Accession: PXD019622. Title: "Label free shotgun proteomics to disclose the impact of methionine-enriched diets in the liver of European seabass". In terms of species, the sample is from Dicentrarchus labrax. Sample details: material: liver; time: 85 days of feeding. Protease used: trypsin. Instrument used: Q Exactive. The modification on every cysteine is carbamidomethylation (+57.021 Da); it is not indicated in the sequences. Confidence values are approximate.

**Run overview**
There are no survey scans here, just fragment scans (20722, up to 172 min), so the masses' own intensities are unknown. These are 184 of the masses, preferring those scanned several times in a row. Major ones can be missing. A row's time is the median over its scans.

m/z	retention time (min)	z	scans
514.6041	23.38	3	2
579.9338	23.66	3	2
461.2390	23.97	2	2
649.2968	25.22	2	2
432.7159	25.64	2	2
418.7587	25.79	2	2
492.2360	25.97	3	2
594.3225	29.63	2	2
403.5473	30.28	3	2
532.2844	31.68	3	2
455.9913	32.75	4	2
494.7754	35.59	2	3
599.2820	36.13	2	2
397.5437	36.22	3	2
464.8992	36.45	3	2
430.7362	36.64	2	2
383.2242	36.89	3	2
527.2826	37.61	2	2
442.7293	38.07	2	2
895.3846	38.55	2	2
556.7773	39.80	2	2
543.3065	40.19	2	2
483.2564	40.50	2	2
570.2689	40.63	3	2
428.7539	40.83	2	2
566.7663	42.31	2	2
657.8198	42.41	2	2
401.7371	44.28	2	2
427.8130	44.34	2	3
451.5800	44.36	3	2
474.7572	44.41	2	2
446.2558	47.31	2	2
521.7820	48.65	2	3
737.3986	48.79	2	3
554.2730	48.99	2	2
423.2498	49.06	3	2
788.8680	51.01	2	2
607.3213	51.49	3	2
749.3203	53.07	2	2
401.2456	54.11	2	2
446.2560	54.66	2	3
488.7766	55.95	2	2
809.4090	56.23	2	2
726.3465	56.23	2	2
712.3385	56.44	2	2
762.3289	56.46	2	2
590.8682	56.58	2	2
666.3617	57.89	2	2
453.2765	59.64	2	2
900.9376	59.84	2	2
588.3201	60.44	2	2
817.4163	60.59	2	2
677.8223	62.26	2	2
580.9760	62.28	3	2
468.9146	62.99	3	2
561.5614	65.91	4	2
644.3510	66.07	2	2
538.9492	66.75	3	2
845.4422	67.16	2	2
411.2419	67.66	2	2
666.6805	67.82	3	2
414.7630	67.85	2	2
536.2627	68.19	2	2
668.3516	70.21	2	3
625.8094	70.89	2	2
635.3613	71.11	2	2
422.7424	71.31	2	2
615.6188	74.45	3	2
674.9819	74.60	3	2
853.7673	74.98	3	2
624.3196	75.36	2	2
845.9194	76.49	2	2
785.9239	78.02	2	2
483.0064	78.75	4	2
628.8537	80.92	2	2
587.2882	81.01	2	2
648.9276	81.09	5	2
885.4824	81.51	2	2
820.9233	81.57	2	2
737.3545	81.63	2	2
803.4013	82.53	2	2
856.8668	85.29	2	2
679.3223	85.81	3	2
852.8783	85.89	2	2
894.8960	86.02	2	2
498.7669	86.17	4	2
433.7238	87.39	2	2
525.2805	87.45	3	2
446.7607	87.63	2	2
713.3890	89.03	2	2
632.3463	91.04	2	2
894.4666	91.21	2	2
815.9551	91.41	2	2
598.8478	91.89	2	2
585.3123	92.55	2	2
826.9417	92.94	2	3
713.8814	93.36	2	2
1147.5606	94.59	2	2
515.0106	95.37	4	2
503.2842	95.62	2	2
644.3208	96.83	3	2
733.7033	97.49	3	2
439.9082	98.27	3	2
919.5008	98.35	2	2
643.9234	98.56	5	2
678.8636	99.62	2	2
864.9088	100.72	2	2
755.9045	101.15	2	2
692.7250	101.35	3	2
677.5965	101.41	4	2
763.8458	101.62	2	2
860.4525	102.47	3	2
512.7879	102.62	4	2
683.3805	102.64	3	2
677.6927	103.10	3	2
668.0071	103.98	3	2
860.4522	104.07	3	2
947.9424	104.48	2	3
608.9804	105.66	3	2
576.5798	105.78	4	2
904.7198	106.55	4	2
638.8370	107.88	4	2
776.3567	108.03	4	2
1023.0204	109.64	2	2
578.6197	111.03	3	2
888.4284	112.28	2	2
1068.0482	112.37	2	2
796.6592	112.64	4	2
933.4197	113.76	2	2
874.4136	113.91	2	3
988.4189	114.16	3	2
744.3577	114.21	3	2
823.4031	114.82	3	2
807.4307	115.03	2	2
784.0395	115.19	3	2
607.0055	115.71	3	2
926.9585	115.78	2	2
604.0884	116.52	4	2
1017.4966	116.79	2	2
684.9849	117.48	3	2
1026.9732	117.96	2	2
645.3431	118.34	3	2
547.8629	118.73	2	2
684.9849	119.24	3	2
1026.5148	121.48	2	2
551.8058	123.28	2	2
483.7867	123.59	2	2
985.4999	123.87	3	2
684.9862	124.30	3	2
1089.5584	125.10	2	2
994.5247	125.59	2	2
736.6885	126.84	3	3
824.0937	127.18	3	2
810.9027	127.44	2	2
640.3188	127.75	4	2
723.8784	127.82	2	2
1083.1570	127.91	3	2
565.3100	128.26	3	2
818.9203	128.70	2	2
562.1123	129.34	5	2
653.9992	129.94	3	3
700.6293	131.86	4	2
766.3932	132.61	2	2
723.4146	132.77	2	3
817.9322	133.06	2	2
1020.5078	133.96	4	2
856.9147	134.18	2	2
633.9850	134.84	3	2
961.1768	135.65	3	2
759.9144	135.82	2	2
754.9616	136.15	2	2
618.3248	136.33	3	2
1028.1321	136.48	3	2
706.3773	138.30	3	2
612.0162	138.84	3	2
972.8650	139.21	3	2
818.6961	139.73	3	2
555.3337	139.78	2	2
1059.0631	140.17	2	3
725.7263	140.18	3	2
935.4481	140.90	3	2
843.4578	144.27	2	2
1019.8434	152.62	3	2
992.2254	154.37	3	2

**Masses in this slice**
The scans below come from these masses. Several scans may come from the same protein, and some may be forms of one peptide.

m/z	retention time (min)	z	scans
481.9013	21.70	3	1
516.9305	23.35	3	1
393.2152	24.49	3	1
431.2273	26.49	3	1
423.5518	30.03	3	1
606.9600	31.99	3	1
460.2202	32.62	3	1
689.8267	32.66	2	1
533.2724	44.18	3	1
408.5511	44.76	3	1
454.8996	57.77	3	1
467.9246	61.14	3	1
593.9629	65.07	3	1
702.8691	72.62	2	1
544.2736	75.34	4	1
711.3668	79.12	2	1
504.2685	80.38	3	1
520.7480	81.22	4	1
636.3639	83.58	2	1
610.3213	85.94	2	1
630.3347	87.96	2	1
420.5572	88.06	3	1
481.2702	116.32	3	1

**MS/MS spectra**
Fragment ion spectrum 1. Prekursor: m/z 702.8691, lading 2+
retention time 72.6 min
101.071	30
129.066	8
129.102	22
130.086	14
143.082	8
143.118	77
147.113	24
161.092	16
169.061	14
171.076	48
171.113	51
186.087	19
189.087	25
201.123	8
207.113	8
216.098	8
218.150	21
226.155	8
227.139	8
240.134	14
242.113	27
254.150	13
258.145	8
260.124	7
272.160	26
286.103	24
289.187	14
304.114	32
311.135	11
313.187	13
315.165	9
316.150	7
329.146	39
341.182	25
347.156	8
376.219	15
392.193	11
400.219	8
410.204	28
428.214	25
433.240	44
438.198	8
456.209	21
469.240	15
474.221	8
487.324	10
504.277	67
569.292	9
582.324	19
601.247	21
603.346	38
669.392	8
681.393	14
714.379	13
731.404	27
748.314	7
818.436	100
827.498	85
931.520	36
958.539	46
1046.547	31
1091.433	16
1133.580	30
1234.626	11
Possible peptides:
#1 GLTSDLSQVAGSAAK - firm, 99%
Fragment annotation: 101.071: Q immonium; 129.066: AG internal; 129.102: y(1)-H2O; 130.086: y(1)-NH3; 143.082: AA internal; 143.118: a(2); 147.113: y(1); 161.092: TS-CO internal; 171.076: TS-H2O internal; 171.113: b(2); 189.087: TS internal; 201.123: y(2)-NH3; 216.098: SQ internal; 218.150: y(2); 254.150: b(3)-H2O; 272.160: b(3); 286.103: TSD-H2O internal; 289.187: y(3); 304.114: TSD internal; 315.165: SQV internal; 316.150: SDL internal; 341.182: b(4)-H2O; 376.219: y(4); 433.240: y(5); 456.209: b(5)-H2O; 474.221: b(5); 504.277: y(6); 569.292: b(6)-H2O; 603.346: y(7); 714.379: y(8)-NH3; 731.404: y(8); 818.436: y(9); 931.520: y(10); 1046.547: y(11); 1133.580: y(12); 1234.626: y(13)

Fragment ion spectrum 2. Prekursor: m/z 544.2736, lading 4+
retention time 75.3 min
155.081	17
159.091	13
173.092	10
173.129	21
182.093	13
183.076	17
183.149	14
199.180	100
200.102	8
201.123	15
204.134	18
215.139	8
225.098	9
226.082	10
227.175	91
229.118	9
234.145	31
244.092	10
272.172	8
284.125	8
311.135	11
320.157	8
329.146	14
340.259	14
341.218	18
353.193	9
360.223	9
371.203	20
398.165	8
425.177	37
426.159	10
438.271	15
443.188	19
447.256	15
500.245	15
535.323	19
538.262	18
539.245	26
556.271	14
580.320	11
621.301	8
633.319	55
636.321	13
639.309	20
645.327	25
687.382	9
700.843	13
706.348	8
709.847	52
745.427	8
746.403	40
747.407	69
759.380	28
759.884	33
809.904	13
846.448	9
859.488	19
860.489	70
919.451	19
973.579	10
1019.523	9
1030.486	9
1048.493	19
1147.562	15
Possible peptides:
#1 QAENLTVEYDRLLEEHSK - firm, 99%
Fragment annotation: 182.093: b(2)-H2O; 183.076: b(2)-NH3; 200.102: b(2); 234.145: y(2); 311.135: b(3)-H2O; 329.146: b(3); 353.193: y(3)-H2O; 371.203: y(3); 425.177: b(4)-H2O; 426.159: b(4)-NH3; 443.188: b(4); 500.245: y(4); 538.262: b(5)-H2O; 539.245: b(5)-NH3; 556.271: b(5); 636.321: y(10)-H2O++; 639.309: b(6)-H2O; 645.327: y(10)++; 700.843: y(11)-H2O++; 709.847: y(11)++; 759.380: y(12)++; 759.884: y(12)++ iso1; 809.904: y(13)++; 1030.486: b(9)-H2O; 1048.493: b(9)
Probably co-isolated: ILIIGESGVGK, charge 2, m/z 543.33; its peaks: 204.134: y(2); 227.175: b(2); 340.259: b(3); 360.223: y(4); 447.256: y(5); 633.319: y(7); 746.403: y(8); 859.488: y(9)

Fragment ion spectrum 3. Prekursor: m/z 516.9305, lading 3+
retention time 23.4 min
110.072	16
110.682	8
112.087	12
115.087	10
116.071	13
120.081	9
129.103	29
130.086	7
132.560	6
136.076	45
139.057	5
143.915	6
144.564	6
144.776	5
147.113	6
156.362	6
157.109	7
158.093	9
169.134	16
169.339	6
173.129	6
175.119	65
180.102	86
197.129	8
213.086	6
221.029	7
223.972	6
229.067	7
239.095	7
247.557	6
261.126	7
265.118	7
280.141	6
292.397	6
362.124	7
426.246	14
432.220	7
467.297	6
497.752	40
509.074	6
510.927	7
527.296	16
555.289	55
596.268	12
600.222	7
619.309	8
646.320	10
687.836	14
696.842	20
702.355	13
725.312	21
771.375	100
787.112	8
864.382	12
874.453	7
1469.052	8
Possible peptides:
#1 RTPAEIREEYER - firm, 99%
Fragment annotation: 112.087: R-NH3 immonium; 136.076: Y immonium; 157.109: y(1)-H2O; 158.093: y(1)-NH3; 175.119: y(1); 426.246: b(4); 497.752: y(7)++; 510.927: precursor-H2O+++; 527.296: a(5); 555.289: b(5); 596.268: y(4); 646.320: y(10)++; 687.836: b(11)++; 696.842: y(11)++; 725.312: y(5); 864.382: y(6)-NH3

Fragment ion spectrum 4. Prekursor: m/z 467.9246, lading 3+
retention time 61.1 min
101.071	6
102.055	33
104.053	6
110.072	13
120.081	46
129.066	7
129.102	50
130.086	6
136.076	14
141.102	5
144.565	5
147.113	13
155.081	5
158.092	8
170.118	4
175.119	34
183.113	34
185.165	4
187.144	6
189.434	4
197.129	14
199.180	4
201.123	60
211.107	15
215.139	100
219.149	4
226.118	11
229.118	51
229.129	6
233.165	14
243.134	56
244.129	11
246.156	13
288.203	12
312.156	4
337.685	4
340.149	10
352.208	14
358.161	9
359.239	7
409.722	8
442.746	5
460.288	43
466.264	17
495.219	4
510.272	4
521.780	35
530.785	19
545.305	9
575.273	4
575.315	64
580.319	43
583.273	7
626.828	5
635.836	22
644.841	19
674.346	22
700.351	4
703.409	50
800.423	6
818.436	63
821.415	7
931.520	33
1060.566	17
Possible peptides:
#1 LEVELDKDTLAR - firm, 99%
Fragment annotation: 102.055: E immonium; 158.092: y(1)-NH3; 175.119: y(1); 201.123: EV-CO internal; 211.107: EV-H2O internal; 215.139: a(2); 229.118: EV internal; 229.129: y(2)-NH3; 243.134: b(2); 244.129: DK internal; 246.156: y(2); 340.149: EVE-H2O internal; 352.208: y(6)++; 358.161: EVE internal; 359.239: y(3); 409.722: y(7)++; 460.288: y(4); 466.264: y(8)++; 521.780: y(9)-H2O++; 530.785: y(9)++; 575.315: y(5); 580.319: y(10)++; 635.836: y(11)-H2O++; 644.841: y(11)++; 703.409: y(6); 800.423: y(7)-H2O; 818.436: y(7); 931.520: y(8); 1060.566: y(9)

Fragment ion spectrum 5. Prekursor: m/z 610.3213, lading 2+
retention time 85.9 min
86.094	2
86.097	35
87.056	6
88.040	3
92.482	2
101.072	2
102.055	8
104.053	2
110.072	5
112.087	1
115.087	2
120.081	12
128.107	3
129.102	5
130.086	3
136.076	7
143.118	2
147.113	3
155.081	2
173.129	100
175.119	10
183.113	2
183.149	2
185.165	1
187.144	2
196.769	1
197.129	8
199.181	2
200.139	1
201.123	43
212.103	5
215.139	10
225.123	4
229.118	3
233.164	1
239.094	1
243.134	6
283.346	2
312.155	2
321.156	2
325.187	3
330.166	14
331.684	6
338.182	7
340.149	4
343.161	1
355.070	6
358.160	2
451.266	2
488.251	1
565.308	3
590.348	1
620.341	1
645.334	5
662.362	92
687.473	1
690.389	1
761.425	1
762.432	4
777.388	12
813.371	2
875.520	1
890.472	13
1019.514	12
Possible peptides:
#1 SLELDPNLYR - firm, 99%
Fragment annotation: 86.097: L/I immonium; 87.056: N immonium; 88.040: D immonium; 102.055: E immonium; 112.087: R-NH3 immonium; 136.076: Y immonium; 173.129: a(2); 175.119: y(1); 183.113: b(2)-H2O; 201.123: b(2); 212.103: PN internal; 215.139: LE-CO internal; 225.123: LE-H2O internal; 229.118: LD internal; 243.134: LE internal; 312.155: b(3)-H2O; 321.156: y(2)-NH3; 325.187: PNL internal; 330.166: b(3); 331.684: y(5)++; 338.182: y(2); 340.149: ELD-H2O internal; 358.160: ELD internal; 451.266: y(3); 488.251: PNLY internal; 565.308: y(4); 645.334: y(5)-NH3; 662.362: y(5); 777.388: y(6); 890.472: y(7); 1019.514: y(8)

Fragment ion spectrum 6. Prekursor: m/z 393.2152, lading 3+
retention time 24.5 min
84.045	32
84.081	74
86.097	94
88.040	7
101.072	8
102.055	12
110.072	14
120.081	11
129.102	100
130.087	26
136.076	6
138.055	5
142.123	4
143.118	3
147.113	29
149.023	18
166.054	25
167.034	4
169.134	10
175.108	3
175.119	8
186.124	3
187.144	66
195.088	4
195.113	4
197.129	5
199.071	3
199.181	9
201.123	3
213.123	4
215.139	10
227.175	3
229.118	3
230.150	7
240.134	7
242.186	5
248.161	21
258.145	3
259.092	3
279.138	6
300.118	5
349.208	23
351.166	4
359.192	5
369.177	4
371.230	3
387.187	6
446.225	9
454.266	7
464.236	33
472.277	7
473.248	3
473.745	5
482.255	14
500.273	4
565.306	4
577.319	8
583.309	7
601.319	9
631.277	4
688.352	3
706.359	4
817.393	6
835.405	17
Possible peptides:
#1 TLKEELDTTK - firm, 99%
Fragment annotation: 84.045: E-H2O immonium; 84.081: K-NH3 immonium; 86.097: L/I immonium; 88.040: D immonium; 102.055: E immonium; 129.102: y(1)-H2O; 130.087: y(1)-NH3; 147.113: y(1); 175.108: y(3)++; 187.144: a(2); 197.129: b(2)-H2O; 201.123: LD-CO internal; 215.139: b(2); 229.118: LD internal; 230.150: y(2)-H2O; 240.134: KE-H2O internal; 242.186: LK internal; 248.161: y(2); 258.145: KE internal; 259.092: EE internal; 279.138: y(7)+++; 349.208: y(3); 369.177: KEE-H2O internal; 371.230: LKE internal; 387.187: KEE internal; 446.225: y(4)-H2O; 454.266: b(4)-H2O; 464.236: y(4); 472.277: b(4); 473.248: y(8)-H2O++; 473.745: y(8)-NH3++; 482.255: y(8)++; 500.273: LKEE internal; 577.319: y(5); 583.309: b(5)-H2O; 601.319: b(5); 688.352: y(6)-H2O; 706.359: y(6); 817.393: y(7)-H2O; 835.405: y(7)

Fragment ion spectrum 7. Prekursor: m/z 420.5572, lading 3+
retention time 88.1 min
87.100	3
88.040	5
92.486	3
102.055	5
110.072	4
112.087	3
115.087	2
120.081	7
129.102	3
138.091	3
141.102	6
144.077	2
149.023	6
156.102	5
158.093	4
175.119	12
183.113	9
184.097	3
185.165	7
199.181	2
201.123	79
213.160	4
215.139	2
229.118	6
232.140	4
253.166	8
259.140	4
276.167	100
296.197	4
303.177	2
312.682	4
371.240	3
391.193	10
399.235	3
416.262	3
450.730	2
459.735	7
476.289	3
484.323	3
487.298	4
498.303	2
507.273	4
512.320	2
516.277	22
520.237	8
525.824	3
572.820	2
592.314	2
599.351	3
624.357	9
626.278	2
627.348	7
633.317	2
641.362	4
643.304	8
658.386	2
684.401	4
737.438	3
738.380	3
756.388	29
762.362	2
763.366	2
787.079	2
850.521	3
Possible peptides:
#1 DLIRELEDTR - firm, 99%
Fragment annotation: 88.040: a(1); 102.055: E immonium; 112.087: R-NH3 immonium; 158.093: y(1)-NH3; 175.119: y(1); 201.123: a(2); 229.118: b(2); 259.140: y(2)-NH3; 276.167: y(2); 391.193: y(3); 399.235: IRE internal; 450.730: y(7)-H2O++; 459.735: y(7)++; 498.303: b(4); 507.273: y(8)-H2O++; 512.320: LIRE internal; 516.277: y(8)++; 520.237: y(4); 572.820: y(9)++; 599.351: a(5); 627.348: b(5); 633.317: y(5); 762.362: y(6)

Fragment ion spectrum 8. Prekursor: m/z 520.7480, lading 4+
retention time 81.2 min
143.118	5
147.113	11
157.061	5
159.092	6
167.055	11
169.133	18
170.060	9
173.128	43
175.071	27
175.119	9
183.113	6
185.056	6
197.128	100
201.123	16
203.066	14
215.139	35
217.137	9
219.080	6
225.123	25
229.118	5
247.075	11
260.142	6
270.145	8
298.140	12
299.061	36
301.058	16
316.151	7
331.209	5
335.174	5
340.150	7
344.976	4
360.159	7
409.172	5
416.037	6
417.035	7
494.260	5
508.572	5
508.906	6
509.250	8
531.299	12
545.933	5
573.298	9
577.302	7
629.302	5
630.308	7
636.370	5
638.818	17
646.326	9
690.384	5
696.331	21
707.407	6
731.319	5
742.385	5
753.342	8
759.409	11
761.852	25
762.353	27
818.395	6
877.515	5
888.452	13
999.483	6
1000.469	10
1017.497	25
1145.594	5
Possible peptides:
#1 ELDSLMDMKEELDRNNK - firm, 99%
Fragment annotation: 147.113: y(1); 215.139: a(2); 225.123: b(2)-H2O; 298.140: LDS-H2O internal; 316.151: LDS internal; 340.150: b(3)-H2O; 360.159: LMD internal; 509.250: y(8)++; 531.299: y(4); 545.933: y(13)+++; 573.298: y(9)++; 629.302: y(5)-NH3; 630.308: y(10)-NH3++; 638.818: y(10)++; 646.326: y(5); 696.331: y(11)++; 742.385: y(6)-NH3; 753.342: y(12)-NH3++; 759.409: y(6); 761.852: y(12)++; 762.353: y(12)++ iso1; 818.395: y(13)++; 888.452: y(7); 999.483: y(8)-H2O; 1000.469: y(8)-NH3; 1017.497: y(8); 1145.594: y(9)

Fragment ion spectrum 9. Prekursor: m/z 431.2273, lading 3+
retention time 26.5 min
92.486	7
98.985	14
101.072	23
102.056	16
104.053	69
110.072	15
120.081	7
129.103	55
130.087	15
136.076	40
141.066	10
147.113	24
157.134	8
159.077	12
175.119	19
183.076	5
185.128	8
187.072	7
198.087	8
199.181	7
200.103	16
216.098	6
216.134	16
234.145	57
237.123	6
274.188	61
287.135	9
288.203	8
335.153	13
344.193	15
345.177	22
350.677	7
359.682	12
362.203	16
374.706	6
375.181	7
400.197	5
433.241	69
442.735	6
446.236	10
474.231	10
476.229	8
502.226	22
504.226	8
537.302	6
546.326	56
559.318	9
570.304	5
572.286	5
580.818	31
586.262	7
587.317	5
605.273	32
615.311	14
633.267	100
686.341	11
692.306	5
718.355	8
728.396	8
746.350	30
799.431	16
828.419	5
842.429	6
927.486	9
Possible peptides:
#1 MSREEILAQSK - firm, 99%
Fragment annotation: 101.072: Q immonium; 102.056: E immonium; 104.053: M immonium; 129.103: y(1)-H2O; 130.087: y(1)-NH3; 147.113: y(1); 157.134: LA-CO internal; 185.128: LA internal; 198.087: QS-H2O internal; 200.103: AQ internal; 216.098: QS internal; 216.134: y(2)-H2O; 234.145: y(2); 287.135: AQS internal; 344.193: y(3)-H2O; 345.177: y(3)-NH3; 362.203: y(3); 375.181: b(3); 433.241: y(4); 476.229: a(4); 502.226: SREE internal; 504.226: b(4); 537.302: y(9)++; 546.326: y(5); 580.818: y(10)++; 605.273: a(5); 633.267: b(5); 718.355: a(6); 746.350: b(6)

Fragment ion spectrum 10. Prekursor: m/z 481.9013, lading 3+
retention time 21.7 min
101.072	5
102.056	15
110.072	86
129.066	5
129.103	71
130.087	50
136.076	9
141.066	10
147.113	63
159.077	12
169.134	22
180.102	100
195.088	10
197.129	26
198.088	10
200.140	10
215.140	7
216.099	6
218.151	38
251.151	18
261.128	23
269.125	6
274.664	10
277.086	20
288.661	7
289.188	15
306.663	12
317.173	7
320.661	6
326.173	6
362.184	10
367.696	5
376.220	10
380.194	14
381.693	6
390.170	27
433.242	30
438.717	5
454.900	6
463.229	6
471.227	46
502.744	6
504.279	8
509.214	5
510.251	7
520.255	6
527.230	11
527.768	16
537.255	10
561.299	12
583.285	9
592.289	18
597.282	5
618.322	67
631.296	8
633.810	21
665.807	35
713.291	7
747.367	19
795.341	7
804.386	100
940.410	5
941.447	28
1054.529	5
Possible peptides:
#1 LM(ox)ELHGEGGAGSAAK - firm, 99%
Fragment annotation: 101.072: GA-CO internal; 102.056: E immonium; 110.072: H immonium; 129.066: GA internal; 129.103: y(1)-H2O; 130.087: y(1)-NH3; 141.066: SA-H2O internal; 147.113: y(1); 159.077: SA internal; 180.102: y(4)-NH3++; 195.088: HG internal; 197.129: b(2)-CH4SO; 198.088: AGS-H2O internal; 200.140: y(2)-H2O; 216.099: AGS internal; 218.151: y(2); 251.151: LH internal; 261.128: b(2); 277.086: M(ox)E internal; 289.188: y(3); 320.661: b(5)++; 326.173: b(3)-CH4SO; 362.184: ELH-H2O internal; 376.220: y(4); 380.194: ELH internal; 390.170: b(3); 433.242: y(5); 471.227: y(11)++; 504.279: y(6); 527.230: M(ox)ELH internal; 527.768: y(12)++; 561.299: y(7); 583.285: y(13)-H2O++; 592.289: y(13)++; 618.322: y(8); 633.810: y(14)-CH4SO++; 665.807: y(14)++; 747.367: y(9); 804.386: y(10); 941.447: y(11); 1054.529: y(12)

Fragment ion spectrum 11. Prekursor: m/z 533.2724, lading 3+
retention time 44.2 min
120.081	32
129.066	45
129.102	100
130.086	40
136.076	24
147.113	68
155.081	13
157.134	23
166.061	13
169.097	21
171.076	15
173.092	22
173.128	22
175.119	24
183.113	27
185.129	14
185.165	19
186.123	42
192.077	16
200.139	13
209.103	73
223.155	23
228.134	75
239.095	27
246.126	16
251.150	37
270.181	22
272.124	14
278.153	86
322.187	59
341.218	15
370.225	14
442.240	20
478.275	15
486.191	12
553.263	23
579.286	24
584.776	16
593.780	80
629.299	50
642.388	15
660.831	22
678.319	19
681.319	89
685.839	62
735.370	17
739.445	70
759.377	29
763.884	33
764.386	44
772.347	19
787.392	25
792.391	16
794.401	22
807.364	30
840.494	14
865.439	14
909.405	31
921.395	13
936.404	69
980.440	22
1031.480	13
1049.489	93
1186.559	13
Possible peptides:
#1 AGVLAHLEEERDMK - firm, 99%
Fragment annotation: 129.066: b(2); 129.102: y(1)-H2O; 130.086: y(1)-NH3; 147.113: y(1); 157.134: LA-CO internal; 185.129: LA internal; 200.139: a(3); 209.103: AH internal; 223.155: HL-CO internal; 228.134: b(3); 251.150: HL internal; 270.181: GVL internal; 278.153: y(2); 322.187: LAH internal; 341.218: b(4); 584.776: y(9)-H2O++; 593.780: y(9)++; 629.299: y(10)++; 660.831: b(12)++; 678.319: y(5); 685.839: y(11)++; 735.370: y(12)++; 763.884: y(13)++; 764.386: y(13)++ iso1; 807.364: y(6); 936.404: y(7); 1031.480: y(8)-H2O; 1049.489: y(8); 1186.559: y(9)
Probably co-isolated: EAALGAGFSDK, charge 2, m/z 533.26; its peaks: 272.124: b(3); 553.263: y(5); 681.319: y(7); 794.401: y(8); 865.439: y(9)

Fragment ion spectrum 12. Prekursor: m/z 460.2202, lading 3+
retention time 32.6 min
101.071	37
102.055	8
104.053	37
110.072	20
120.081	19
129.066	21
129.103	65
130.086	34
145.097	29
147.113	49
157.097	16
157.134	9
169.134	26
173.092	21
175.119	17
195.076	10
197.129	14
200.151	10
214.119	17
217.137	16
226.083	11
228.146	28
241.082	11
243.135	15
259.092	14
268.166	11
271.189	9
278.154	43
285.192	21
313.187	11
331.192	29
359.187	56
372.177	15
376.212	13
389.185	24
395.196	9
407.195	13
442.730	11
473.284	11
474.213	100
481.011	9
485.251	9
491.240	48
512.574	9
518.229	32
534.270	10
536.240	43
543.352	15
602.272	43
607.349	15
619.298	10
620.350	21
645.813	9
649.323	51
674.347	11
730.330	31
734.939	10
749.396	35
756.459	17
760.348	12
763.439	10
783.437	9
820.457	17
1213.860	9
Possible peptides:
#1 RAMDQQLEEMK - firm, 99%
Fragment annotation: 101.071: Q immonium; 102.055: E immonium; 104.053: M immonium; 129.103: y(1)-H2O; 130.086: y(1)-NH3; 147.113: y(1); 200.151: a(2); 228.146: b(2); 241.082: EE-H2O internal; 243.135: LE internal; 259.092: EE internal; 278.154: y(2); 331.192: a(3); 359.187: b(3); 372.177: LEE internal; 389.185: y(3)-H2O; 407.195: y(3); 474.213: b(4); 518.229: y(4)-H2O; 536.240: y(4); 602.272: b(5); 649.323: y(5); 730.330: b(6); 760.348: y(6)-NH3

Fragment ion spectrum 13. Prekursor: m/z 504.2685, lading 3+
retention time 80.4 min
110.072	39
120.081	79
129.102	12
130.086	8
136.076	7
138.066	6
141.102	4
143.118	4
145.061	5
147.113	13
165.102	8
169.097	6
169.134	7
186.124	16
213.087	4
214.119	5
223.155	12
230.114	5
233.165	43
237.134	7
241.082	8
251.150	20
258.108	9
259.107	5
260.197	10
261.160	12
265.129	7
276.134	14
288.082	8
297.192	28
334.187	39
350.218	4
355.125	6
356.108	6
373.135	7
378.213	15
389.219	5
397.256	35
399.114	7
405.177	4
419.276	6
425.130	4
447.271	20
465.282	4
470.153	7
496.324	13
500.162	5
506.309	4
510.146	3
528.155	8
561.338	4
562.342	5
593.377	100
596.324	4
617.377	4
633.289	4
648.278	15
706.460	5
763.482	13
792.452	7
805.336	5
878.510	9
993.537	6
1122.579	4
Possible peptides: no peptide assigned

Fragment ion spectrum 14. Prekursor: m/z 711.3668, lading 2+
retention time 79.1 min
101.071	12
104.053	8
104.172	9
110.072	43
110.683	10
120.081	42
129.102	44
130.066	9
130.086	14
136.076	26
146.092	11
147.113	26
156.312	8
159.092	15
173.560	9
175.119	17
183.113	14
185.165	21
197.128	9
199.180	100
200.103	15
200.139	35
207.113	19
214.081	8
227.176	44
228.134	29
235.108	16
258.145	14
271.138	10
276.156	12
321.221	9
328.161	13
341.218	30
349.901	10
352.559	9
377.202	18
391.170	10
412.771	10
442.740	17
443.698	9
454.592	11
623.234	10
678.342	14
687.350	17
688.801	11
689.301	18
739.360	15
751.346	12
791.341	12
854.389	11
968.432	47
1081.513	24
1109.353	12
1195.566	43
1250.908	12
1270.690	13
Possible peptides:
#1 ILNLNDNTFTEK - firm, 99%
Fragment annotation: 120.081: F immonium; 129.102: y(1)-H2O; 130.086: y(1)-NH3; 147.113: y(1); 199.180: a(2); 200.139: LN-CO internal; 227.176: b(2); 228.134: LN internal; 258.145: y(2)-H2O; 276.156: y(2); 341.218: b(3); 377.202: y(3); 739.360: y(6); 854.389: y(7); 968.432: y(8); 1081.513: y(9); 1195.566: y(10)

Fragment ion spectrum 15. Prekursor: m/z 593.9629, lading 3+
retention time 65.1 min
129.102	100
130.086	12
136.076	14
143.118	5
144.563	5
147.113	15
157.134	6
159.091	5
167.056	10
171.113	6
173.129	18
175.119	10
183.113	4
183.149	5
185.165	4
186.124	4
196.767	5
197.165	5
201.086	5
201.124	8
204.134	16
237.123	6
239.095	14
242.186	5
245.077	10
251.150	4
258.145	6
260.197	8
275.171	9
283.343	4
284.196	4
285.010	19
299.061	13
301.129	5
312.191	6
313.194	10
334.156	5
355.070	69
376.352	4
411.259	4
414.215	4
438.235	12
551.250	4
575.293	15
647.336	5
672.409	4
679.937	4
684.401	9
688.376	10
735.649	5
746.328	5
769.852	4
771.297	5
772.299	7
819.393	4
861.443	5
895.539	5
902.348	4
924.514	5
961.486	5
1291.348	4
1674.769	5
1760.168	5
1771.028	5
Possible peptides:
#1 LKDEADFCIIHYAGK - firm, 99%
Fragment annotation: 129.102: y(1)-H2O; 130.086: y(1)-NH3; 136.076: Y immonium; 147.113: y(1); 186.124: y(2)-H2O; 204.134: y(2); 242.186: b(2); 258.145: y(3)-NH3; 275.171: y(3); 414.215: IHY internal; 438.235: y(4); 575.293: y(5); 688.376: y(6); 769.852: y(13)++; 819.393: b(7); 961.486: y(8)

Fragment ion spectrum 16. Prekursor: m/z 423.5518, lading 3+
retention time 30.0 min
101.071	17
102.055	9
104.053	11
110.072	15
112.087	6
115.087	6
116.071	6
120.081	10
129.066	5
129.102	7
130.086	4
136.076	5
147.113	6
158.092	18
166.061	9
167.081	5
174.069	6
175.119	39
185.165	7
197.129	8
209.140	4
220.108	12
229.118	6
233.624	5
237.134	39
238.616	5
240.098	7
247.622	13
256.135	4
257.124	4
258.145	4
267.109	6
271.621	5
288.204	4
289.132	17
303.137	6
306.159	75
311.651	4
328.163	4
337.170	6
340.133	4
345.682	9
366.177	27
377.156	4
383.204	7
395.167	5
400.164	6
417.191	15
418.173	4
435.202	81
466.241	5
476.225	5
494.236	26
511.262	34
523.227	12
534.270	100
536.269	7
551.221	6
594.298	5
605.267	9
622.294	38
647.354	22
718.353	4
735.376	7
Possible peptides:
#1 VHEQQLVEMR - firm, 99%
Fragment annotation: 101.071: Q immonium; 102.055: E immonium; 104.053: M immonium; 110.072: H immonium; 112.087: R-NH3 immonium; 158.092: y(1)-NH3; 175.119: y(1); 209.140: a(2); 229.118: VE internal; 237.134: b(2); 238.616: b(4)-H2O++; 247.622: b(4)++; 257.124: QQ internal; 267.109: HE internal; 289.132: y(2)-NH3; 303.137: b(5)-NH3++; 306.159: y(2); 311.651: b(5)++; 366.177: b(3); 377.156: HEQ-H2O internal; 395.167: HEQ internal; 417.191: y(3)-H2O; 418.173: y(3)-NH3; 435.202: y(3); 466.241: a(4); 476.225: b(4)-H2O; 494.236: b(4); 523.227: HEQQ internal; 534.270: y(4); 594.298: a(5); 605.267: b(5)-NH3; 622.294: b(5); 647.354: y(5); 718.353: b(6)-NH3; 735.376: b(6)

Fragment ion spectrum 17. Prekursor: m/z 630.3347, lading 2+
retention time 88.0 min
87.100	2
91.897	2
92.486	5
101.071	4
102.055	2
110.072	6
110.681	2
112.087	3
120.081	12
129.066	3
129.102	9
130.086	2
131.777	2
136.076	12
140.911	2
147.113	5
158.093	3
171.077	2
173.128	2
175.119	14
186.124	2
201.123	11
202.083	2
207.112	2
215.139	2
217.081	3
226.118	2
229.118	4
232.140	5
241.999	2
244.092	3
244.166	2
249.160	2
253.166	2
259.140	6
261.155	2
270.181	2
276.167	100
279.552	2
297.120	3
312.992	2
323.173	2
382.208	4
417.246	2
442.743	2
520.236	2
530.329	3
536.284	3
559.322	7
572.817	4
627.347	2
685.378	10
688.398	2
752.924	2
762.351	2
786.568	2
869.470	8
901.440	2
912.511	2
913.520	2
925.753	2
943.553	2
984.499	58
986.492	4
The same neutral mass as scan 7, at another charge and at about the same time. The peaks in common include scan 7's b(2), b(5), y(1), y(2), y(4) and y(9)++.
Possible peptides:
#1 DLIRELEDTR - firm, 99%
Fragment annotation: 102.055: E immonium; 112.087: R-NH3 immonium; 158.093: y(1)-NH3; 175.119: y(1); 201.123: a(2); 217.081: DT internal; 229.118: b(2); 259.140: y(2)-NH3; 276.167: y(2); 520.236: y(4); 572.817: y(9)++; 627.347: b(5); 869.470: b(7); 901.440: y(7)-NH3; 984.499: b(8)

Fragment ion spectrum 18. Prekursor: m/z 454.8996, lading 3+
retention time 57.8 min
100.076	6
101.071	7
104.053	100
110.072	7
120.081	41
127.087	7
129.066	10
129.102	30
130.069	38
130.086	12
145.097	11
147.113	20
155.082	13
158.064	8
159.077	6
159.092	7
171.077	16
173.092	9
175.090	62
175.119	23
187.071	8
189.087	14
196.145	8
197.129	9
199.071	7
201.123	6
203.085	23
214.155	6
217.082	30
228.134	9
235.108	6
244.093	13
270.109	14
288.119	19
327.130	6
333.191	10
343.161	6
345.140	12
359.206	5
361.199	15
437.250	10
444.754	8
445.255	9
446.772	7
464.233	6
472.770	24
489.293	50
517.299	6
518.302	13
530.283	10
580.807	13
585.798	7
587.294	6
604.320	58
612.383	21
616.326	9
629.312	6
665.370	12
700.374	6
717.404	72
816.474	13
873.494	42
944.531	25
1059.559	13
Possible peptides:
#1 MATDAGVIDKWR - firm, 99%
Fragment annotation: 101.071: AG-CO internal; 104.053: M immonium; 129.066: AG internal; 145.097: AT-CO internal; 155.082: AT-H2O internal; 159.077: DA-CO internal; 159.092: W immonium; 173.092: AT internal; 175.090: a(2); 175.119: y(1); 187.071: DA internal; 189.087: TD-CO internal; 199.071: TD-H2O internal; 203.085: b(2); 217.082: TD internal; 228.134: AGV internal; 244.093: DAG internal; 270.109: ATD-H2O internal; 288.119: ATD internal; 343.161: DAGV internal; 345.140: TDAG internal; 359.206: y(5)++; 361.199: y(2); 437.250: y(7)++; 472.770: y(8)++; 489.293: y(3); 530.283: y(9)++; 580.807: y(10)++; 587.294: y(4)-NH3; 604.320: y(4); 616.326: y(11)++; 700.374: y(5)-NH3; 717.404: y(5); 816.474: y(6); 873.494: y(7); 944.531: y(8); 1059.559: y(9)

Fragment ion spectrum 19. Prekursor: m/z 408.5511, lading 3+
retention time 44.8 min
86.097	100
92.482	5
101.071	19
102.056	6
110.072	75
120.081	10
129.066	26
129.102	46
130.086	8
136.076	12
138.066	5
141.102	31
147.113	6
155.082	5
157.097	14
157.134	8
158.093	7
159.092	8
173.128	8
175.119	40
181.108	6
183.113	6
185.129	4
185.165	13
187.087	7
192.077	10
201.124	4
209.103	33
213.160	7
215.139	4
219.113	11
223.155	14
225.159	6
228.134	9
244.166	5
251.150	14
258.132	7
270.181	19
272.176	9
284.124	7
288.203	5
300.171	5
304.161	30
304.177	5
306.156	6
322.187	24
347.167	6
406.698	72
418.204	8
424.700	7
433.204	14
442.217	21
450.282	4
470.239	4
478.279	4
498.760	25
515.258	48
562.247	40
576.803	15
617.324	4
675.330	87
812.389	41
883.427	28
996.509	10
Compared with scan 11, the neutral mass is about 374.16 Da lighter. The peaks in common include that scan's b(2) and b(3). Moved by the same mass: that scan's y(5) to 304.161 (y(2) here), y(6) to 433.204 (y(3) here), y(7) to 562.247 (y(4) here), y(8) to 675.330 (y(5) here), y(9) to 812.389 (y(6) here).
Possible peptides:
#1 AGVLAHLEEER - firm, 99%
Fragment annotation: 86.097: L/I immonium; 101.071: a(2); 102.056: E immonium; 110.072: H immonium; 129.066: b(2); 129.102: GV-CO internal; 157.097: GV internal; 157.134: LA-CO internal; 158.093: y(1)-NH3; 175.119: y(1); 181.108: AH-CO internal; 185.129: LA internal; 185.165: VL-CO internal; 209.103: AH internal; 213.160: VL internal; 223.155: HL-CO internal; 228.134: b(3); 251.150: HL internal; 270.181: GVL internal; 304.161: y(2); 322.187: LAH internal; 406.698: y(6)++; 433.204: y(3); 442.217: y(7)++; 498.760: y(8)++; 562.247: y(4); 576.803: y(10)++; 675.330: y(5); 812.389: y(6); 883.427: y(7); 996.509: y(8)

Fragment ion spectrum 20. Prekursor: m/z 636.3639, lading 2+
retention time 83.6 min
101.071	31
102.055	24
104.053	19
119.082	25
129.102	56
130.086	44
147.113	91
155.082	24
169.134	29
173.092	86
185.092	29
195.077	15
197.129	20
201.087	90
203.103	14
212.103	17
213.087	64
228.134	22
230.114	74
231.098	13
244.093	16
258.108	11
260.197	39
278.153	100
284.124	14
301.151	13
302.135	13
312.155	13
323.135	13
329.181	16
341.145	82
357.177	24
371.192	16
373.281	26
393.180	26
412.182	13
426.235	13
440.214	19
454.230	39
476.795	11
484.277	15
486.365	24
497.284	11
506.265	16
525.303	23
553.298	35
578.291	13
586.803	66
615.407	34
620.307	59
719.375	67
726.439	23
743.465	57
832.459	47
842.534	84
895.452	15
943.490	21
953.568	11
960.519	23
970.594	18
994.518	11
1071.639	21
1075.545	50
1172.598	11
Possible peptides:
#1 AETQVQELLLK - firm, 99%
Fragment annotation: 101.071: Q immonium; 102.055: E immonium; 129.102: y(1)-H2O; 130.086: y(1)-NH3; 147.113: y(1); 173.092: a(2); 201.087: b(2); 260.197: y(2); 284.124: b(3)-H2O; 302.135: b(3); 329.181: TQV internal; 357.177: VQE internal; 371.192: QEL internal; 373.281: y(3); 412.182: b(4)-H2O; 476.795: y(8)-H2O++; 484.277: QELL internal; 486.365: y(4); 615.407: y(5); 726.439: y(6)-NH3; 743.465: y(6); 842.534: y(7); 953.568: y(8)-NH3; 970.594: y(8); 994.518: b(9)-H2O; 1071.639: y(9)
Probably co-isolated: VPDQLVNLDMK, charge 2, m/z 636.34; its peaks: 197.129: b(2); 278.153: y(2); 312.155: b(3); 393.180: y(3); 440.214: b(4); 506.265: y(4); 553.298: b(5); 620.307: y(5); 719.375: y(6); 832.459: y(7); 960.519: y(8); 1075.545: y(9); 1172.598: y(10)

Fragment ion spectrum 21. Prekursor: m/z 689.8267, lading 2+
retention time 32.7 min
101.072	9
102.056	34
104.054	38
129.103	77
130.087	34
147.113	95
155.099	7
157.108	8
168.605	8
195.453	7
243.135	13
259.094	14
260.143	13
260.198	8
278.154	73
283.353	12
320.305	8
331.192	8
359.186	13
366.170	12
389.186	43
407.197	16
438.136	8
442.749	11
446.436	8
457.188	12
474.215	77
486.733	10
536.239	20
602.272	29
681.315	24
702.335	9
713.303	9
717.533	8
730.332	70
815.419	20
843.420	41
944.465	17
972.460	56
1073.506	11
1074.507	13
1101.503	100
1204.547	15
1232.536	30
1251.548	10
Same neutral mass as scan 12, in a different charge state and at about the same time. Recurring here: that scan's b(3), b(4), b(5), b(6), y(1), y(2), y(3) and y(4).
Possible peptides:
#1 RAMDQQLEEMK - firm, 99%
Fragment annotation: 101.072: Q immonium; 102.056: E immonium; 104.054: M immonium; 129.103: y(1)-H2O; 130.087: y(1)-NH3; 147.113: y(1); 243.135: LE internal; 259.094: EE internal; 260.143: y(2)-H2O; 278.154: y(2); 331.192: a(3); 359.186: b(3); 389.186: y(3)-H2O; 407.197: y(3); 457.188: b(4)-NH3; 474.215: b(4); 486.733: b(8)++; 536.239: y(4); 602.272: b(5); 681.315: precursor-NH3++; 702.335: a(6); 713.303: b(6)-NH3; 730.332: b(6); 815.419: a(7); 843.420: b(7); 944.465: a(8); 972.460: b(8); 1073.506: a(9); 1074.507: a(9) iso1; 1101.503: b(9); 1204.547: y(10)-H2O; 1232.536: b(10)

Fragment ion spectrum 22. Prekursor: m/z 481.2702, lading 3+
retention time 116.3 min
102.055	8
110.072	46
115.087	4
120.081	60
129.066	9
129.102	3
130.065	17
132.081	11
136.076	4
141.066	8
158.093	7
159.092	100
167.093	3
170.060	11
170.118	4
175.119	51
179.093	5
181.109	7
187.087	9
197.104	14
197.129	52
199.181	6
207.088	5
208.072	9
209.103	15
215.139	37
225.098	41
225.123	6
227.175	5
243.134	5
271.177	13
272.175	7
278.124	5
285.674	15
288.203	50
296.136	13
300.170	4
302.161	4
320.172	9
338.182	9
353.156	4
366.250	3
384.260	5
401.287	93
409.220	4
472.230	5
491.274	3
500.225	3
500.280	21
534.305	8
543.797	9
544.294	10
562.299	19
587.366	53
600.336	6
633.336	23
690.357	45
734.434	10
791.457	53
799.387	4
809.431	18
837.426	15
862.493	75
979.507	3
Possible peptides:
#1 ELLSHAGFWLLR - firm, 99%
Fragment annotation: 102.055: a(1); 110.072: H immonium; 120.081: F immonium; 129.066: AG internal; 158.093: y(1)-NH3; 159.092: W immonium; 175.119: y(1); 181.109: HA-CO internal; 197.104: SH-CO internal; 199.181: LL-CO internal; 207.088: SH-H2O internal; 209.103: HA internal; 215.139: a(2); 225.098: SH internal; 225.123: b(2)-H2O; 227.175: LL internal; 243.134: b(2); 271.177: y(2)-NH3; 272.175: WL-CO internal; 278.124: SHA-H2O internal; 285.674: y(4)-NH3++; 288.203: y(2); 296.136: SHA internal; 300.170: WL internal; 320.172: LSH-H2O internal; 338.182: LSH internal; 353.156: SHAG internal; 384.260: y(3)-NH3; 401.287: y(3); 409.220: LSHA internal; 500.280: y(8)++; 543.797: y(9)++; 544.294: y(9)++ iso1; 562.299: b(5)-H2O; 587.366: y(4); 600.336: y(10)++; 633.336: b(6)-H2O; 690.357: b(7)-H2O; 734.434: y(5); 791.457: y(6); 837.426: b(8)-H2O; 862.493: y(7)

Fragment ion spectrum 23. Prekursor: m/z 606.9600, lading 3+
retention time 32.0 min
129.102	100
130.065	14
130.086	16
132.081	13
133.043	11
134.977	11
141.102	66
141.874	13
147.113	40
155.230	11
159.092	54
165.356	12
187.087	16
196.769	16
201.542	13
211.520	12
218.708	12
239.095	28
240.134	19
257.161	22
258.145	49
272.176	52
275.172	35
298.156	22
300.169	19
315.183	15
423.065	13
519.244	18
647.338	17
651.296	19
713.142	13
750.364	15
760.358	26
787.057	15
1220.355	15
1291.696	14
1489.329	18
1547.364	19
Possible peptides:
#1 LWKEEDGQWKEDQK - good, 90%
Fragment annotation: 129.102: y(1)-H2O; 130.086: y(1)-NH3; 147.113: y(1); 159.092: W immonium; 187.087: y(3)-NH3++; 257.161: y(2)-H2O; 258.145: y(2)-NH3; 272.176: a(2); 275.172: y(2); 300.169: b(2); 519.244: y(4); 647.338: y(5); 760.358: y(12)++

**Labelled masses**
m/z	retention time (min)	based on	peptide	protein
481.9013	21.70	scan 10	LM(ox)ELHGEGGAGSAAK	RPS3A
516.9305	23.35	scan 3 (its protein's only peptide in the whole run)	RTPAEIREEYER	dnajc11a (rests on one peptide)
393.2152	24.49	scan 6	TLKEELDTTK	bcap31
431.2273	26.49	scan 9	MSREEILAQSK	Myosin-9 (A0A8C4IEF8)
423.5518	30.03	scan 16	VHEQQLVEMR	Myosin-9 (A0A8C4IEF8)
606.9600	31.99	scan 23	LWKEEDGQWKEDQK	sec13
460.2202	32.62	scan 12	RAMDQQLEEMK	Myosin-9 (A0A8C4IEF8)
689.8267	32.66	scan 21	RAMDQQLEEMK	Myosin-9 (A0A8C4IEF8)
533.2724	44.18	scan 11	AGVLAHLEEERDMK	Myosin-9 (A0A8C4IEF8)
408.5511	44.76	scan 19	AGVLAHLEEER	Myosin-9 (A0A8C4IEF8)
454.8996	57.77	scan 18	MATDAGVIDKWR	acp1
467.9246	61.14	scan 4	LEVELDKDTLAR	afg3l2
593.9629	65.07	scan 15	LKDEADFCIIHYAGK	Myosin-9 (A0A8C4IEF8)
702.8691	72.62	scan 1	GLTSDLSQVAGSAAK	EIF3F
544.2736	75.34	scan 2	QAENLTVEYDRLLEEHSK	bcap31
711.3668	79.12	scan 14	ILNLNDNTFTEK	rangap1a
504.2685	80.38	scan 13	unlabelled	-
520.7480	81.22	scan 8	ELDSLMDMKEELDRNNK	Myosin-9 (A0A8C4IEF8)
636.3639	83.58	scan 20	AETQVQELLLK	Myosin-9 (A0A8C4IEF8)
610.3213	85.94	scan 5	SLELDPNLYR	Myosin-9 (A0A8C4IEF8)
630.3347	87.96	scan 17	DLIRELEDTR	Myosin-9 (A0A8C4IEF8)
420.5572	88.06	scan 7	DLIRELEDTR	Myosin-9 (A0A8C4IEF8)
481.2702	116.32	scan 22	ELLSHAGFWLLR	UDP-glucuronosyltransferase (A0A8C4HYC9)

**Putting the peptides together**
- Scans 2 and 6: 2 peptides of Endoplasmic reticulum transmembrane protein (bcap31, A0A8P4G088). These scans cover residues 190-199 and 215-232 of its 242 residues.
- Scans 5, 7, 8, 9, 11, 12, 15, 16, 17, 19, 20 and 21: 10 peptides of Myosin-9 (LOC127357124, A0A8C4IEF8). These scans cover residues 567-581, 749-758, 768-781, 1185-1194, 1253-1263, 1487-1503, 1531-1541 and 1652-1672 of its 1960 residues.